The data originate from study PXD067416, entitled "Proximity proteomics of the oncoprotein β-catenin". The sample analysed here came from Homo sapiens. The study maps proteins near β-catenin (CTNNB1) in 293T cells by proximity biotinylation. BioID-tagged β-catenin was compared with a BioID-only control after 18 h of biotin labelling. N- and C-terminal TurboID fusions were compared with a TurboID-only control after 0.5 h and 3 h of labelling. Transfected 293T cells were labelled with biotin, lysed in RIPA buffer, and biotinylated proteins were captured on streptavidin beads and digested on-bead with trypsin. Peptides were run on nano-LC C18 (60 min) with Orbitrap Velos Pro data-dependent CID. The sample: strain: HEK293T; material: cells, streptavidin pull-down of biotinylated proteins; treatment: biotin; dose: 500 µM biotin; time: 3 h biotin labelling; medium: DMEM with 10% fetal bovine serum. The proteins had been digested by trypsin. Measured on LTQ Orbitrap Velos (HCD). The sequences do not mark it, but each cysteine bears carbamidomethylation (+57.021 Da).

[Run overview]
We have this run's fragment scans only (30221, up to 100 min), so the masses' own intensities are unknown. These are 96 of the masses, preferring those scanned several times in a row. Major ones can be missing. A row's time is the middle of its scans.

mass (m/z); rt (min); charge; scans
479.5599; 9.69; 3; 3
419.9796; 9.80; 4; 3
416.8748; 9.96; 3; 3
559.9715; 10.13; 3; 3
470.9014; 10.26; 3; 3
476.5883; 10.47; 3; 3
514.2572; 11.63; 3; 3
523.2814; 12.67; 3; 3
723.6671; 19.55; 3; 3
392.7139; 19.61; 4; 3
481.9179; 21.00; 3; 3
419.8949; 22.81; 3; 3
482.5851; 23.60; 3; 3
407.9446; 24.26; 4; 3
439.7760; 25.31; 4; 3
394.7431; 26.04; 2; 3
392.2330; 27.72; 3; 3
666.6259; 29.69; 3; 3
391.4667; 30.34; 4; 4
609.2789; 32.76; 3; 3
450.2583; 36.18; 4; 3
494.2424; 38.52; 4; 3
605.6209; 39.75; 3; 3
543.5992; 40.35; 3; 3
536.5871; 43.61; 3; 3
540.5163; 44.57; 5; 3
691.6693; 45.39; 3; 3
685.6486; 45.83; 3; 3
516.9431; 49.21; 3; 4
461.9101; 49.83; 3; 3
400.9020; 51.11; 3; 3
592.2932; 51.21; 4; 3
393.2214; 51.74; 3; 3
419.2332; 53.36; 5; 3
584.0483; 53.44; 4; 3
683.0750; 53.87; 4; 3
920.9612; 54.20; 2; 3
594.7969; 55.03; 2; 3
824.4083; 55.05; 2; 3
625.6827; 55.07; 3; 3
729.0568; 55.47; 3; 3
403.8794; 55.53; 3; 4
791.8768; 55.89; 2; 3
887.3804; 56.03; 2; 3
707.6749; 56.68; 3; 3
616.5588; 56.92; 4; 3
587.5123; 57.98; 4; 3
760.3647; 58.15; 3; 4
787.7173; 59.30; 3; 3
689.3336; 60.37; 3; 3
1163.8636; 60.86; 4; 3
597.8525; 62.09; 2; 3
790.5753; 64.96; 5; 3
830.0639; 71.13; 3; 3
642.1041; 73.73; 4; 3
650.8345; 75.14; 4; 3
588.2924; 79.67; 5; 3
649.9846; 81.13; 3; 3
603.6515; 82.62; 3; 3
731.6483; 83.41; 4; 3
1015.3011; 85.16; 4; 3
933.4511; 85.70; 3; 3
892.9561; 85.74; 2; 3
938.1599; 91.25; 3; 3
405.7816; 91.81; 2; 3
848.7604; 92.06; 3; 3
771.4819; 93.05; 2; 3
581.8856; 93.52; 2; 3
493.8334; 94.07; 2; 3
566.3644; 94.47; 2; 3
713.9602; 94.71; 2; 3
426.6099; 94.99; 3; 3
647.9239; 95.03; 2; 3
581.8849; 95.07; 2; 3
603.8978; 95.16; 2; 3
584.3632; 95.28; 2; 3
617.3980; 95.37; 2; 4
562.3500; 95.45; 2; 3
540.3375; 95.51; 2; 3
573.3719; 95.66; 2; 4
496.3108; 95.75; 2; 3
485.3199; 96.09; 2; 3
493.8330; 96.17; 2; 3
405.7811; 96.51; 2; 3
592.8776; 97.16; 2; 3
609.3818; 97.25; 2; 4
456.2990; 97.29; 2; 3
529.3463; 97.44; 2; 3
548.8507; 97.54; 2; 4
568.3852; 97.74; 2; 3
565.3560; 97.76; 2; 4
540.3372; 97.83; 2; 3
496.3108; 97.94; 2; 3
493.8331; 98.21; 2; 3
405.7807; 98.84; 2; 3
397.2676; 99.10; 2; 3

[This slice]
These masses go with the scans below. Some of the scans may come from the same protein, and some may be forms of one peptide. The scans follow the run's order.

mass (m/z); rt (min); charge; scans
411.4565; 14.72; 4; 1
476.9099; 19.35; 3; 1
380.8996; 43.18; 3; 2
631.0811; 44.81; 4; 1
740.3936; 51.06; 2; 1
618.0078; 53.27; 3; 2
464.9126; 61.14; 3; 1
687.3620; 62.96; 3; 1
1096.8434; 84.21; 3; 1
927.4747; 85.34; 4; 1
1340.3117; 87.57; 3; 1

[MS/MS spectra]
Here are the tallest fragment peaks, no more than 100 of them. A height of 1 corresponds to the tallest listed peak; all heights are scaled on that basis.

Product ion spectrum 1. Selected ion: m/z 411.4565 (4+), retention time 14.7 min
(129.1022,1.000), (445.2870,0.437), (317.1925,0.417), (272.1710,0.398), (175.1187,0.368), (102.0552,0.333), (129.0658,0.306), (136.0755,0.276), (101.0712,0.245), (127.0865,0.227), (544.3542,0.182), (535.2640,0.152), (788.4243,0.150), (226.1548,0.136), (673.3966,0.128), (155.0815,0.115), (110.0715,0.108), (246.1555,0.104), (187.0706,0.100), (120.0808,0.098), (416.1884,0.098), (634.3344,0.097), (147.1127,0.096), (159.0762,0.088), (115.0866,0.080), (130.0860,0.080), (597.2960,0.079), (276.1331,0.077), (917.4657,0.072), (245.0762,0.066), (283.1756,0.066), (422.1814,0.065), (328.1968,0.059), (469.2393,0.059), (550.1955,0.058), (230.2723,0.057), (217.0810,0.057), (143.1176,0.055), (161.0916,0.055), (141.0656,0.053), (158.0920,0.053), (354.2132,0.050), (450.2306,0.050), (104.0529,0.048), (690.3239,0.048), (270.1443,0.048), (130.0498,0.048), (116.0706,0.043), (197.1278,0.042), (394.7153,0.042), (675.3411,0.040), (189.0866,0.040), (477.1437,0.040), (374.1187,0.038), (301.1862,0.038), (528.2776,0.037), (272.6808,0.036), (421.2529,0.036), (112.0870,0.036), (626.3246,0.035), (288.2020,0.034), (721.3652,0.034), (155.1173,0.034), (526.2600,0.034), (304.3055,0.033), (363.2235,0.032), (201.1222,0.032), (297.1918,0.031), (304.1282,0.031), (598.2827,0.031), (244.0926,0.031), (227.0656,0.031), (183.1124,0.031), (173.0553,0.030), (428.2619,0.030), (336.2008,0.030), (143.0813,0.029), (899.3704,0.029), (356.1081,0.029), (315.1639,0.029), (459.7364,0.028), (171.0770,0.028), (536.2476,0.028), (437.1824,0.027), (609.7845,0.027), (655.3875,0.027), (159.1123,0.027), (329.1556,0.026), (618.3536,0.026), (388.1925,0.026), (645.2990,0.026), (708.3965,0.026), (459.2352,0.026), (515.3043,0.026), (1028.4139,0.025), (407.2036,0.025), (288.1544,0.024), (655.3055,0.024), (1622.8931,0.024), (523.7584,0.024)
Best hit: AGPKADGEEDEVKAAR
Match confidence: 99%
Runners-up: n/a
Source protein: Spliceosome associated factor 3, U4/U6 recycling protein (SART3, Q15020)
Annotation: 101.0712 (a2), 102.0552 (imm. E), 112.0870 (imm. R-17), 129.0658 (b2), 158.0920 (y1-17), 175.1187 (y1), 244.0926 (int ADG), 246.1555 (y2), 272.6808 (y5(2+)), 283.1756 (int GPK), 297.1918 (int PKA), 315.1639 (int KAD), 317.1925 (y3), 328.1968 (y6-18(2+)), 336.2008 (b4-18), 354.2132 (b4), 356.1081 (int EED-18), 374.1187 (int EED), 394.7153 (y7(2+)), 428.2619 (y4-17), 445.2870 (y4), 450.2306 (y8-18(2+)), 459.2352 (y8(2+)), 459.7364 (y8(2+) 13C), 469.2393 (int PKADG), 523.7584 (y9(2+)), 544.3542 (y5), 597.2960 (b7), 598.2827 (int PKADGE), 609.7845 (y11(2+)), 645.2990 (y12(2+)), 655.3875 (y6-18), 673.3966 (y6), 690.3239 (b14-18(2+)), 788.4243 (y7), 917.4657 (y8)

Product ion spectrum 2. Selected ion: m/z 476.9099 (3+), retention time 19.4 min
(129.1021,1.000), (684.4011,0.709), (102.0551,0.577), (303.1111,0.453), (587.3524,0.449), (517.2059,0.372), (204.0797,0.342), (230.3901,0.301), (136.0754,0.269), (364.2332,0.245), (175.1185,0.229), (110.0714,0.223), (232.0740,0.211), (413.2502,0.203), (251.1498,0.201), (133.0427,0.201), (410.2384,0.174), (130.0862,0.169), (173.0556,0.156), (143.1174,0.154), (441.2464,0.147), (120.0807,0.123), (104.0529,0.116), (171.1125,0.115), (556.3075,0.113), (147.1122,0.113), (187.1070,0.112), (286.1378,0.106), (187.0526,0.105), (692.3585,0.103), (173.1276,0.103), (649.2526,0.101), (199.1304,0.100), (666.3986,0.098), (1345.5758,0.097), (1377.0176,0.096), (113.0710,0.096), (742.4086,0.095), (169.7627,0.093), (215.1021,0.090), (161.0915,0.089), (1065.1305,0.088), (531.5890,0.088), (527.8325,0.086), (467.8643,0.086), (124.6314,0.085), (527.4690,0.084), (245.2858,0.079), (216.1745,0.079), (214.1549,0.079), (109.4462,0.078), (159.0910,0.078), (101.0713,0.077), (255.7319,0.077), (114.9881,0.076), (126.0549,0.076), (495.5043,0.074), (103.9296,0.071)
Best hit: CAAVDVEPPSKQK
Match confidence: 99%
Runners-up: n/a
Source protein: Spliceosome associated factor 3, U4/U6 recycling protein (SART3, Q15020)
Annotation: 101.0713 (imm. Q), 102.0551 (imm. E), 129.1021 (y1-18), 130.0862 (y1-17), 133.0427 (a1), 147.1122 (y1), 204.0797 (a2), 232.0740 (b2), 286.1378 (int AVD), 303.1111 (b3), 410.2384 (int PPSK), 441.2464 (int PSKQ), 517.2059 (b5), 587.3524 (y5), 684.4011 (y6)

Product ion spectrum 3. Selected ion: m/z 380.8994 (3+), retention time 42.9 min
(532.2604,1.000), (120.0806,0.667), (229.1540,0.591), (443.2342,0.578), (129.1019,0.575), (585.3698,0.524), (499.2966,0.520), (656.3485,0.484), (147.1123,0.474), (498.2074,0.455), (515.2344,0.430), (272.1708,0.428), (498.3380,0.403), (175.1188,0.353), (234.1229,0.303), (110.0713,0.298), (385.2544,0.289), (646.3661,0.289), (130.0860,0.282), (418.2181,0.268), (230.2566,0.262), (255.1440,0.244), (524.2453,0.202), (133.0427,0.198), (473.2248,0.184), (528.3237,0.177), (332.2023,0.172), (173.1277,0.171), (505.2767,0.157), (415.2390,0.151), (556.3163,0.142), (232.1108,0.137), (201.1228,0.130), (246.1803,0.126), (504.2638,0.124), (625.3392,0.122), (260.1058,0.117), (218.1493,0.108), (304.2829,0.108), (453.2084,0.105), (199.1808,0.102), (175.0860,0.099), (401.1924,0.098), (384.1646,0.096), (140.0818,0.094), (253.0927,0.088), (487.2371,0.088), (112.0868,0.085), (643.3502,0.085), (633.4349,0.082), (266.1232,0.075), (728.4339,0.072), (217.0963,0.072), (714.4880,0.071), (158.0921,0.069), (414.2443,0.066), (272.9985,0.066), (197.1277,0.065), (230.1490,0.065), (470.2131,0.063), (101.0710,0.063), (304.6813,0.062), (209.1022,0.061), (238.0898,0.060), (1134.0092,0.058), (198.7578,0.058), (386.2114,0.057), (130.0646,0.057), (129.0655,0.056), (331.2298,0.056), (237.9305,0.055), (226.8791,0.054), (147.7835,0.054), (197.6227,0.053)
Best hit: GRTQLSLLPR
Match confidence: 99%
Runners-up: n/a
Source protein: Spliceosome associated factor 3, U4/U6 recycling protein (SART3, Q15020)
Annotation: 101.0710 (imm. Q), 112.0868 (imm. R-17), 158.0921 (b3(2+)), 175.1188 (y1), 255.1440 (y2-17), 272.1708 (y2), 385.2544 (y3), 386.2114 (int RTQ), 415.2390 (a4), 443.2342 (b4), 498.3380 (y4), 499.2966 (int RTQL), 528.3237 (a5), 556.3163 (b5), 585.3698 (y5), 625.3392 (b6-18), 643.3502 (b6)

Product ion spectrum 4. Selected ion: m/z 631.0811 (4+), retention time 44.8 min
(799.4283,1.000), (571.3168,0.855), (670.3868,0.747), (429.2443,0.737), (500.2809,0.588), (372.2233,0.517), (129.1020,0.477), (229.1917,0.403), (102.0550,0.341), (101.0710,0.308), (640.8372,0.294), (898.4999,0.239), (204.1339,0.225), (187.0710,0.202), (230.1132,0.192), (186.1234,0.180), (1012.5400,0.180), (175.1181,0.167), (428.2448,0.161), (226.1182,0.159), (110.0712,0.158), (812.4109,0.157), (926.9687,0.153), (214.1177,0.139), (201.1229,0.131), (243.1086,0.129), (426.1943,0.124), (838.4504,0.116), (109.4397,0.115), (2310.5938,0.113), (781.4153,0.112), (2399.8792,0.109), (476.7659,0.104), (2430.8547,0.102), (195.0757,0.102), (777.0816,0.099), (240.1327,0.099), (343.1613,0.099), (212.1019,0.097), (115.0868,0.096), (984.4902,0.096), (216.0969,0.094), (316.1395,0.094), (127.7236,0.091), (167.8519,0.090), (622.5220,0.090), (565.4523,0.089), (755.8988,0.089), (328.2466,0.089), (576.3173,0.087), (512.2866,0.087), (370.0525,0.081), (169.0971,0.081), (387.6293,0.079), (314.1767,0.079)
Best hit: RRVENSIPAAGETQNVEVAAGPAGK
Match confidence: 99%
Runners-up: n/a
Source protein: Spliceosome associated factor 3, U4/U6 recycling protein (SART3, Q15020)
Annotation: 101.0710 (imm. Q), 102.0550 (imm. E), 129.1020 (y1-18), 169.0971 (int PA), 186.1234 (y2-18), 187.0710 (int GE), 201.1229 (int SI), 204.1339 (y2), 212.1019 (int TQ-18), 214.1177 (int NV), 226.1182 (int AGP), 230.1132 (int TQ), 240.1327 (int PAA), 243.1086 (int QN), 343.1613 (int VEN), 372.2233 (y4), 426.1943 (int PAAGE), 428.2448 (b7(2+)), 429.2443 (y5), 476.7659 (b8(2+)), 500.2809 (y6), 512.2866 (b9(2+)), 571.3168 (y7), 576.3173 (b11(2+)), 640.8372 (b12(2+)), 670.3868 (y8), 781.4153 (y9-18), 799.4283 (y9), 812.4109 (b15(2+)), 838.4504 (b7-17), 898.4999 (y10), 1012.5400 (y11)

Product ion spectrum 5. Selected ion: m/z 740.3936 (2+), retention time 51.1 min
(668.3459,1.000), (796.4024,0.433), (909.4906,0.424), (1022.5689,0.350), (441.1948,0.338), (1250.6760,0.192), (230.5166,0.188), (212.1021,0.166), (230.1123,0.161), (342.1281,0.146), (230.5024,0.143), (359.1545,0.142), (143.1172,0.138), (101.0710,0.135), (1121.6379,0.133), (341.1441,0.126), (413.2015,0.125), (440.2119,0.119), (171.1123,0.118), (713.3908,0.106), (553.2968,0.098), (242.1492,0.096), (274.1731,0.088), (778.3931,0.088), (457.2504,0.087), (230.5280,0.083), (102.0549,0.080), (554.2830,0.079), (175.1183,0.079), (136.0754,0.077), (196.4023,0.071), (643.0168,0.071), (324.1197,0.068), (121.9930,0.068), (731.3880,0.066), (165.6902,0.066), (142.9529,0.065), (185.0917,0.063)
Best hit: QTEVLLQPNPNAR
Match confidence: 90%
Runners-up: n/a
Source protein: Endophilin-B1 (SH3GLB1, Q9Y371)
Annotation: 101.0710 (a1), 102.0549 (imm. E), 175.1183 (y1), 212.1021 (b2-18), 230.1123 (b2), 242.1492 (int LQ), 341.1441 (b3-18), 342.1281 (b3-17), 359.1545 (b3), 440.2119 (b4-18), 441.1948 (b4-17), 457.2504 (y4), 553.2968 (b5-18), 554.2830 (b5-17), 668.3459 (y6), 731.3880 (p-18(2+)), 796.4024 (y7), 1022.5689 (y9), 1121.6379 (y10), 1250.6760 (y11)

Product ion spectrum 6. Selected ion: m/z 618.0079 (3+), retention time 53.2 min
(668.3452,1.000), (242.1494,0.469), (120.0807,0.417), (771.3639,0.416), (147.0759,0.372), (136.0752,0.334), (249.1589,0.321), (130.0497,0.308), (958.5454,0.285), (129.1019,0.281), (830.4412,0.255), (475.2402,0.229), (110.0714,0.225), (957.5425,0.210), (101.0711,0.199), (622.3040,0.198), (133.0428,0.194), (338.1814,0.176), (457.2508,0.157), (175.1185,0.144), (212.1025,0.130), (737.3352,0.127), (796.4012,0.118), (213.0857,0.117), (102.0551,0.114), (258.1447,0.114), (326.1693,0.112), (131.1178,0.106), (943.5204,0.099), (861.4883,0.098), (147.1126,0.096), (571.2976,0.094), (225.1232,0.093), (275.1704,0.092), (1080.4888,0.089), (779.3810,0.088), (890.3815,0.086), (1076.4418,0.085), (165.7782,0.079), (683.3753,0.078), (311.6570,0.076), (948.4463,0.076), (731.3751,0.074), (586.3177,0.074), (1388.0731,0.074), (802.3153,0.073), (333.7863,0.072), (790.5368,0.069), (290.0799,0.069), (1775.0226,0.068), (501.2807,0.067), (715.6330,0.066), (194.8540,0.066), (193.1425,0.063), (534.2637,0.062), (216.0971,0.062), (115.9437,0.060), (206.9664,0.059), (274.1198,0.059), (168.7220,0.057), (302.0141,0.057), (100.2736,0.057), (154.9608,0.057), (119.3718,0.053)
Compared with scan 5, the neutral mass is about 372.23 Da heavier. Shared peaks include scan 5's y1, y4, y6 and y7. Moved by the same mass: scan 5's b3 to 731.3751 (b6 here).
Best hit: IMKQTEVLLQPNPNAR
Match confidence: 99%
Runners-up: n/a
Source protein: Endophilin-B1 (SH3GLB1, Q9Y371)
Annotation: 101.0711 (imm. Q), 102.0551 (imm. E), 175.1185 (y1), 326.1693 (y6-17(2+)), 457.2508 (y4), 501.2807 (b4), 571.2976 (y5), 668.3452 (y6), 731.3751 (b6), 779.3810 (y7-17), 796.4012 (y7), 830.4412 (b7), 943.5204 (b8)

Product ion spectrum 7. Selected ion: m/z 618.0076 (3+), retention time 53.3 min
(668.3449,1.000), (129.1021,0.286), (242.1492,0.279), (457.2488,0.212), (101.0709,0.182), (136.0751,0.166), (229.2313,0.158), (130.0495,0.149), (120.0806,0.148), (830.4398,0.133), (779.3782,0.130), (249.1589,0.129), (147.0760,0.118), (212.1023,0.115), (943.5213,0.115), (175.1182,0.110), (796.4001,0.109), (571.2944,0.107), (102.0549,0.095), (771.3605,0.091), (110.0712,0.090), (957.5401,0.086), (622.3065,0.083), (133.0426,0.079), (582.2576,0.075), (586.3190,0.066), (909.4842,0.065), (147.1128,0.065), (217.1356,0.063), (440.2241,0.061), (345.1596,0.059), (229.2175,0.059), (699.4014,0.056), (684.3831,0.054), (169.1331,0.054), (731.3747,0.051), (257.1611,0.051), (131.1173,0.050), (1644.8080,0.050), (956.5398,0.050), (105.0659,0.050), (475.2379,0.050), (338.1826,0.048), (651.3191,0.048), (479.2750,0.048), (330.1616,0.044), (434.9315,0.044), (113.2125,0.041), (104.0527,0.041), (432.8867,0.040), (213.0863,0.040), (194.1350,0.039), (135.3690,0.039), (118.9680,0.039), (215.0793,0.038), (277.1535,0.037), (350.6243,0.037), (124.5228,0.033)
Same precursor as scan 6 and at about the same time. Shared peaks include that scan's b6, b7, b8, y1, y4, y5, y6 and y7.
Best hit: IMKQTEVLLQPNPNAR
Match confidence: 99%
Runners-up: n/a
Source protein: Endophilin-B1 (SH3GLB1, Q9Y371)
Annotation: 101.0709 (imm. Q), 102.0549 (imm. E), 104.0527 (imm. M), 175.1182 (y1), 217.1356 (a2), 330.1616 (int TEV), 440.2241 (y4-17), 457.2488 (y4), 571.2944 (y5), 651.3191 (y6-17), 668.3449 (y6), 731.3747 (b6), 779.3782 (y7-17), 796.4001 (y7), 830.4398 (b7), 909.4842 (y8), 943.5213 (b8)

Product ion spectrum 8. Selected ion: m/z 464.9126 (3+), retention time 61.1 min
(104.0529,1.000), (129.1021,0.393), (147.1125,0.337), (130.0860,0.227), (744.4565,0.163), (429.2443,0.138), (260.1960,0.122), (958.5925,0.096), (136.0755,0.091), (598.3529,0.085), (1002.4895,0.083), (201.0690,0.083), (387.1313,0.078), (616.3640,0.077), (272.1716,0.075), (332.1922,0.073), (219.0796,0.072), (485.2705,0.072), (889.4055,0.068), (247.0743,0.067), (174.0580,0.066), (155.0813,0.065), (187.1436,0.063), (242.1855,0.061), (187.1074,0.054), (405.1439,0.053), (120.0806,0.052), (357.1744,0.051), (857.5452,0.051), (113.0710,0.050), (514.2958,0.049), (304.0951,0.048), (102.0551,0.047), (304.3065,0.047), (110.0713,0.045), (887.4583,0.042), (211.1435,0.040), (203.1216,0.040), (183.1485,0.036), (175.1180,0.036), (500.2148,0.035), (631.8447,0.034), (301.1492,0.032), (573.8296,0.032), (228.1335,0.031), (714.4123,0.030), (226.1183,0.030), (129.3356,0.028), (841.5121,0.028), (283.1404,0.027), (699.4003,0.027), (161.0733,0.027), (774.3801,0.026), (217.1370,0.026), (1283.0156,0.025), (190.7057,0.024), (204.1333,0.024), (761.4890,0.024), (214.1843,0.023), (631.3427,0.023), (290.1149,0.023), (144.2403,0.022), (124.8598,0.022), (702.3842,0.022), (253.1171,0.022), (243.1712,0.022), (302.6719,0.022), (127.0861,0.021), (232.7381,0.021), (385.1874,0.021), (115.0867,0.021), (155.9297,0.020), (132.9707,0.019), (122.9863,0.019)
Best hit: MDGMTIKENIIK
Match confidence: 99%
Runners-up: n/a
Source protein: Spliceosome associated factor 3, U4/U6 recycling protein (SART3, Q15020)
Annotation: 102.0551 (imm. E), 104.0529 (imm. M), 129.1021 (y1-18), 130.0860 (y1-17), 147.1125 (y1), 187.1436 (y3(2+)), 219.0796 (a2), 228.1335 (int NI), 242.1855 (y2-18), 243.1712 (y2-17), 247.0743 (b2), 260.1960 (y2), 290.1149 (int GMT), 304.0951 (b3), 357.1744 (int ENI), 405.1439 (int DGMT), 485.2705 (int IKEN), 573.8296 (y10(2+)), 598.3529 (y5-18), 616.3640 (y5), 631.3427 (y11(2+)), 631.8447 (y11(2+) 13C), 744.4565 (y6), 857.5452 (y7), 958.5925 (y8)

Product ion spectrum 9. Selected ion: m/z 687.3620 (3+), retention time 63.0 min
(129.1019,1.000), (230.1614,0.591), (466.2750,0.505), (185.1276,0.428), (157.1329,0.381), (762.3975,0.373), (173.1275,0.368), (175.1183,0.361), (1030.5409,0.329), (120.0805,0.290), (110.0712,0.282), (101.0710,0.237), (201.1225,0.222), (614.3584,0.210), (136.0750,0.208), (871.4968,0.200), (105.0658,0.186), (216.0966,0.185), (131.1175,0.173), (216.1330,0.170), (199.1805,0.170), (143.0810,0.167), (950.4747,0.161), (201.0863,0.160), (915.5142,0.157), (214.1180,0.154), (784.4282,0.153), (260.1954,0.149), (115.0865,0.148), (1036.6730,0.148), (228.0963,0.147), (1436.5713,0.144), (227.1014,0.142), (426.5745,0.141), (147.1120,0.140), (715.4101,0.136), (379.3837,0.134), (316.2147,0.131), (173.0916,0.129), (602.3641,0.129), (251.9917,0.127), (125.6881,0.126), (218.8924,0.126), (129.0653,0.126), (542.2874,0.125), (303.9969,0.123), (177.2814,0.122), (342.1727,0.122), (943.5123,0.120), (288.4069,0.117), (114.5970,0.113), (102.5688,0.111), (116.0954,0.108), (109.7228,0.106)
Best hit: SKLTLDGDTVDSITPDKVR
Match confidence: 90%
Runners-up: n/a
Source protein: Phospholipase DDHD1 (DDHD1, Q8NEL9)
Annotation: 175.1183 (y1), 216.1330 (b2), 614.3584 (y5), 915.5142 (y8), 1030.5409 (b10)

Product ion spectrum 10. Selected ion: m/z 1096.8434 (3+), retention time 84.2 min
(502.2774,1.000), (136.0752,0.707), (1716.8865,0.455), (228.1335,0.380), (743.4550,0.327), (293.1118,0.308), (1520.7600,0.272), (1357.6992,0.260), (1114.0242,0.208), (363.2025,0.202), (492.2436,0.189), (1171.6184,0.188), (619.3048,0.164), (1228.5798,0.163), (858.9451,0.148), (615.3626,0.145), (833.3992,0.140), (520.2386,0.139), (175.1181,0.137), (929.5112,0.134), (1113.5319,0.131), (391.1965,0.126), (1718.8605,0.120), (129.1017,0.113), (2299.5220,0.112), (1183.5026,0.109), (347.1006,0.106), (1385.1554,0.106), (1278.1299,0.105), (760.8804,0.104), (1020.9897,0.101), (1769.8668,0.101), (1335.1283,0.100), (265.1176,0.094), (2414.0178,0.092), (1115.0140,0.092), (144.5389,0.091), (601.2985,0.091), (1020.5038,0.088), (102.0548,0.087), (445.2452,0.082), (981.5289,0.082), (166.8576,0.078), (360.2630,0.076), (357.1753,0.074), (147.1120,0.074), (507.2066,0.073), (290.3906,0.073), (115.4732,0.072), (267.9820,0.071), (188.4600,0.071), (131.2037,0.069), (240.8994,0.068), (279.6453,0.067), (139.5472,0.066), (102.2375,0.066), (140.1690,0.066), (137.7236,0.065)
Best hit: GGLYEVDVTQ(deam)GECYPVYWNQADKIPVMR
Match confidence: 55%
Runners-up: GGLYEVDVTQGECYPVYWNQADKIPVMR with an M+1 precursor (confidence 35%)
Source protein: Phospholipase DDHD1 (DDHD1, Q8NEL9)
Annotation (first sequence): 102.0548 (imm. E), 136.0752 (imm. Y), 175.1181 (y1), 228.1335 (b3), 265.1176 (int YE-28), 293.1118 (int YE), 347.1006 (int GEC), 363.2025 (a4), 391.1965 (b4), 492.2436 (a5), 502.2774 (y4), 507.2066 (int YEVD), 520.2386 (b5), 601.2985 (b6-18), 615.3626 (y5), 619.3048 (b6), 743.4550 (y6), 760.8804 (y12(2+)), 833.3992 (b8), 858.9451 (y14(2+)), 929.5112 (y8), 1020.5038 (y16(2+)), 1113.5319 (y18(2+)), 1114.0242 (y18(2+) 13C), 1171.6184 (y10), 1228.5798 (y20(2+)), 1357.6992 (y11), 1385.1554 (y23(2+)), 1520.7600 (y12), 1716.8865 (y14), 2414.0178 (b21-17)

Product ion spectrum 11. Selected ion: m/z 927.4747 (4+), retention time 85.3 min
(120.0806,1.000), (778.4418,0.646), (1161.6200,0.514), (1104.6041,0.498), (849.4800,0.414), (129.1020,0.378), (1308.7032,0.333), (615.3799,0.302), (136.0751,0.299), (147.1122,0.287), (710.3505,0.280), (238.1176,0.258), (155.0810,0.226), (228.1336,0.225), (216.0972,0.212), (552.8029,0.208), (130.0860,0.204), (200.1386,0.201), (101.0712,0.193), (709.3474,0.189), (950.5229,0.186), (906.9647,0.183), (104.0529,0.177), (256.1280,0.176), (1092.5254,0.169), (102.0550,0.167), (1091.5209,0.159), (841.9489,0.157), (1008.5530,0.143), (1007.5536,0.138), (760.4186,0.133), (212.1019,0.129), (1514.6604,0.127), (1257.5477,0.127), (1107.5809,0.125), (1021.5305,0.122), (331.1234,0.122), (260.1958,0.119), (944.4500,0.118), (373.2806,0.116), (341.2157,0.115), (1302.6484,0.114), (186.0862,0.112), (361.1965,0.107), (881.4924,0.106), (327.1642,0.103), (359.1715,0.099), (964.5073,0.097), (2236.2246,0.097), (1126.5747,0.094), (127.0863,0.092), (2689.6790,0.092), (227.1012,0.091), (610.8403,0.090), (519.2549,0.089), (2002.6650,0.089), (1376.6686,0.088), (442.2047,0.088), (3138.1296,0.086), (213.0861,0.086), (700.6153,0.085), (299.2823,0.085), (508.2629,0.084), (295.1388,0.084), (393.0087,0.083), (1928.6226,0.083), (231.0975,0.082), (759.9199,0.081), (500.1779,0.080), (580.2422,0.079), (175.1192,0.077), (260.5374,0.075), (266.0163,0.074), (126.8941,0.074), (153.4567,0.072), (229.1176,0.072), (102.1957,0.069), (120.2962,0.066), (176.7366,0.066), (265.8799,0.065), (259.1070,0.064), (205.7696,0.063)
Best hit: KAPSRINNPELLGQYMIDAGTEFGPGTAYGNALIK
Match confidence: 99%
Runners-up: n/a
Source protein: Endophilin-B1 (SH3GLB1, Q9Y371)
Annotation: 101.0712 (imm. Q), 102.0550 (imm. E), 104.0529 (imm. M), 120.0806 (imm. F), 127.0863 (int GP-28), 129.1020 (y1-18), 130.0860 (y1-17), 136.0751 (imm. Y), 147.1122 (y1), 155.0810 (int GP), 186.0862 (int GQ), 200.1386 (b2), 212.1019 (int NP), 213.0861 (int TE-18), 227.1012 (int PE), 228.1336 (int IN), 229.1176 (int ID), 231.0975 (int TE), 238.1176 (int APS-18), 256.1280 (int APS), 260.1958 (y2), 327.1642 (int PGTA), 359.1715 (int FGPG), 373.2806 (y3), 552.8029 (y11(2+)), 610.8403 (b11(2+)), 615.3799 (y6), 759.9199 (b14(2+)), 760.4186 (b14(2+) 13C), 778.4418 (y7), 849.4800 (y8), 881.4924 (b8), 906.9647 (b16(2+)), 950.5229 (y9), 1007.5536 (y10), 1008.5530 (y10 13C), 1104.6041 (y11), 1107.5809 (b10), 1126.5747 (b21-18(2+)), 1161.6200 (y12)

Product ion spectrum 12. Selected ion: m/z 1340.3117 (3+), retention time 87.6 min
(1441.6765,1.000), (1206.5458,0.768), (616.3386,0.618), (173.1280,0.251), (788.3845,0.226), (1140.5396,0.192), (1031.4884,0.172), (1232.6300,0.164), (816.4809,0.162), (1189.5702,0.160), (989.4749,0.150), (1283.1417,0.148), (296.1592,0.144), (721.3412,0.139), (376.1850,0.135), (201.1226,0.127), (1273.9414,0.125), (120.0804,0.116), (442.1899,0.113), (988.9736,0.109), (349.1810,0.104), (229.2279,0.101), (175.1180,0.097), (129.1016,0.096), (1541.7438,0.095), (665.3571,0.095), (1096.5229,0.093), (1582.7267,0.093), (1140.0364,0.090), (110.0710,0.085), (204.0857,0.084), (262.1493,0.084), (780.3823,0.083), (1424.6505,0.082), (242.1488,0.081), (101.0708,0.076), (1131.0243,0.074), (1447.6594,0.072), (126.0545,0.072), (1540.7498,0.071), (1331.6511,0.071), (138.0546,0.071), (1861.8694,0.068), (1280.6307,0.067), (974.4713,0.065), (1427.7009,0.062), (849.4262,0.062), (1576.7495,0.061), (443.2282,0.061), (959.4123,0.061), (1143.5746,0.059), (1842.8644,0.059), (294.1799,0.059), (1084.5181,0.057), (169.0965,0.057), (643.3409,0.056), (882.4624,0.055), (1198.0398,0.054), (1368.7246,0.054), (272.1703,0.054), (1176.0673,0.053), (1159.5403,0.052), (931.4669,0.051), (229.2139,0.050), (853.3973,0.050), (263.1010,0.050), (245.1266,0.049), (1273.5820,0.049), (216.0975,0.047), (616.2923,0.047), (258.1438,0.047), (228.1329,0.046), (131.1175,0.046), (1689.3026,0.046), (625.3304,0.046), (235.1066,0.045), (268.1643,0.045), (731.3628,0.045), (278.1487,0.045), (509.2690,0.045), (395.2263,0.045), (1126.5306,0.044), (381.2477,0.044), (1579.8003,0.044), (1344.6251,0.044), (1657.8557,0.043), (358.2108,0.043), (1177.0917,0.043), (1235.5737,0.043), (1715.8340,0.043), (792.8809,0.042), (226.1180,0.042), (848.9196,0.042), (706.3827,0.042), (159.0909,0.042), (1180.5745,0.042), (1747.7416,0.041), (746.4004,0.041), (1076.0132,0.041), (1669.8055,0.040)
Best hit: SLPPTFGPATLFNHFSSLFDSSQVPANQGWGDGPLSSR
Match confidence: 90%
Runners-up: n/a
Source protein: Ankyrin repeat and KH domain-containing protein 1 (ANKHD1, Q8IWZ3)
Annotation: 101.0708 (imm. Q), 110.0710 (imm. H), 120.0804 (imm. F), 159.0909 (imm. W), 169.0965 (int PA), 173.1280 (a2), 175.1180 (y1), 201.1226 (b2), 216.0975 (int SQ), 226.1180 (int GPA), 228.1329 (int QV), 235.1066 (int FS), 245.1266 (y2-17), 262.1493 (y2), 263.1010 (int FD), 268.1643 (int VPA), 278.1487 (int PPT-18), 296.1592 (int PPT), 349.1810 (y3), 376.1850 (int LFD), 395.2263 (b4), 443.2282 (int PPTF), 616.3386 (y6), 625.3304 (b6-18), 643.3409 (b6), 721.3412 (y14(2+)), 731.3628 (y7), 788.3845 (y8), 848.9196 (b16-18(2+)), 849.4262 (b16-17(2+)), 974.4713 (y9), 1031.4884 (y10), 1159.5403 (y11), 1176.0673 (b22(2+)), 1273.5820 (y12), 1280.6307 (b24-18(2+)), 1344.6251 (y13), 1424.6505 (y14-17), 1441.6765 (y14), 1540.7498 (y15), 1541.7438 (y15 13C), 1842.8644 (y18)

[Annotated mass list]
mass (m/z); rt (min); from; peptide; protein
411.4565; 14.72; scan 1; AGPKADGEEDEVKAAR; SART3
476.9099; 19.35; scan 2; CAAVDVEPPSKQK; SART3
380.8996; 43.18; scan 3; GRTQLSLLPR; SART3
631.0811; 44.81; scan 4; RRVENSIPAAGETQNVEVAAGPAGK; SART3
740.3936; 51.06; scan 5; QTEVLLQPNPNAR; SH3GLB1
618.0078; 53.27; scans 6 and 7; IMKQTEVLLQPNPNAR; SH3GLB1
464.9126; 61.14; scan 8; MDGMTIKENIIK; SART3
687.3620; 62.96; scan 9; SKLTLDGDTVDSITPDKVR; DDHD1
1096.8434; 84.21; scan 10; GGLYEVDVTQ(deam)GECYPVYWNQADKIPVMR (uncertain); DDHD1
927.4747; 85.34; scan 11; KAPSRINNPELLGQYMIDAGTEFGPGTAYGNALIK; SH3GLB1
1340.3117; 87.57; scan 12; SLPPTFGPATLFNHFSSLFDSSQVPANQGWGDGPLSSR; ANKHD1

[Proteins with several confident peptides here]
- Scans 1, 2, 3, 4 and 8: 5 peptides of Spliceosome associated factor 3, U4/U6 recycling protein (SART3, Q15020). These scans cover residues 18-33, 645-682, 861-872 and 909-918 of its 963 residues.
- Scans 5, 6, 7 and 11: 3 peptides of Endophilin-B1 (SH3GLB1, Q9Y371). These scans cover residues 59-74 and 86-120 of its 365 residues.
- Scans 9 and 10: 2 peptides of Phospholipase DDHD1 (DDHD1, Q8NEL9). These scans cover residues 261-288 and 459-477 of its 900 residues.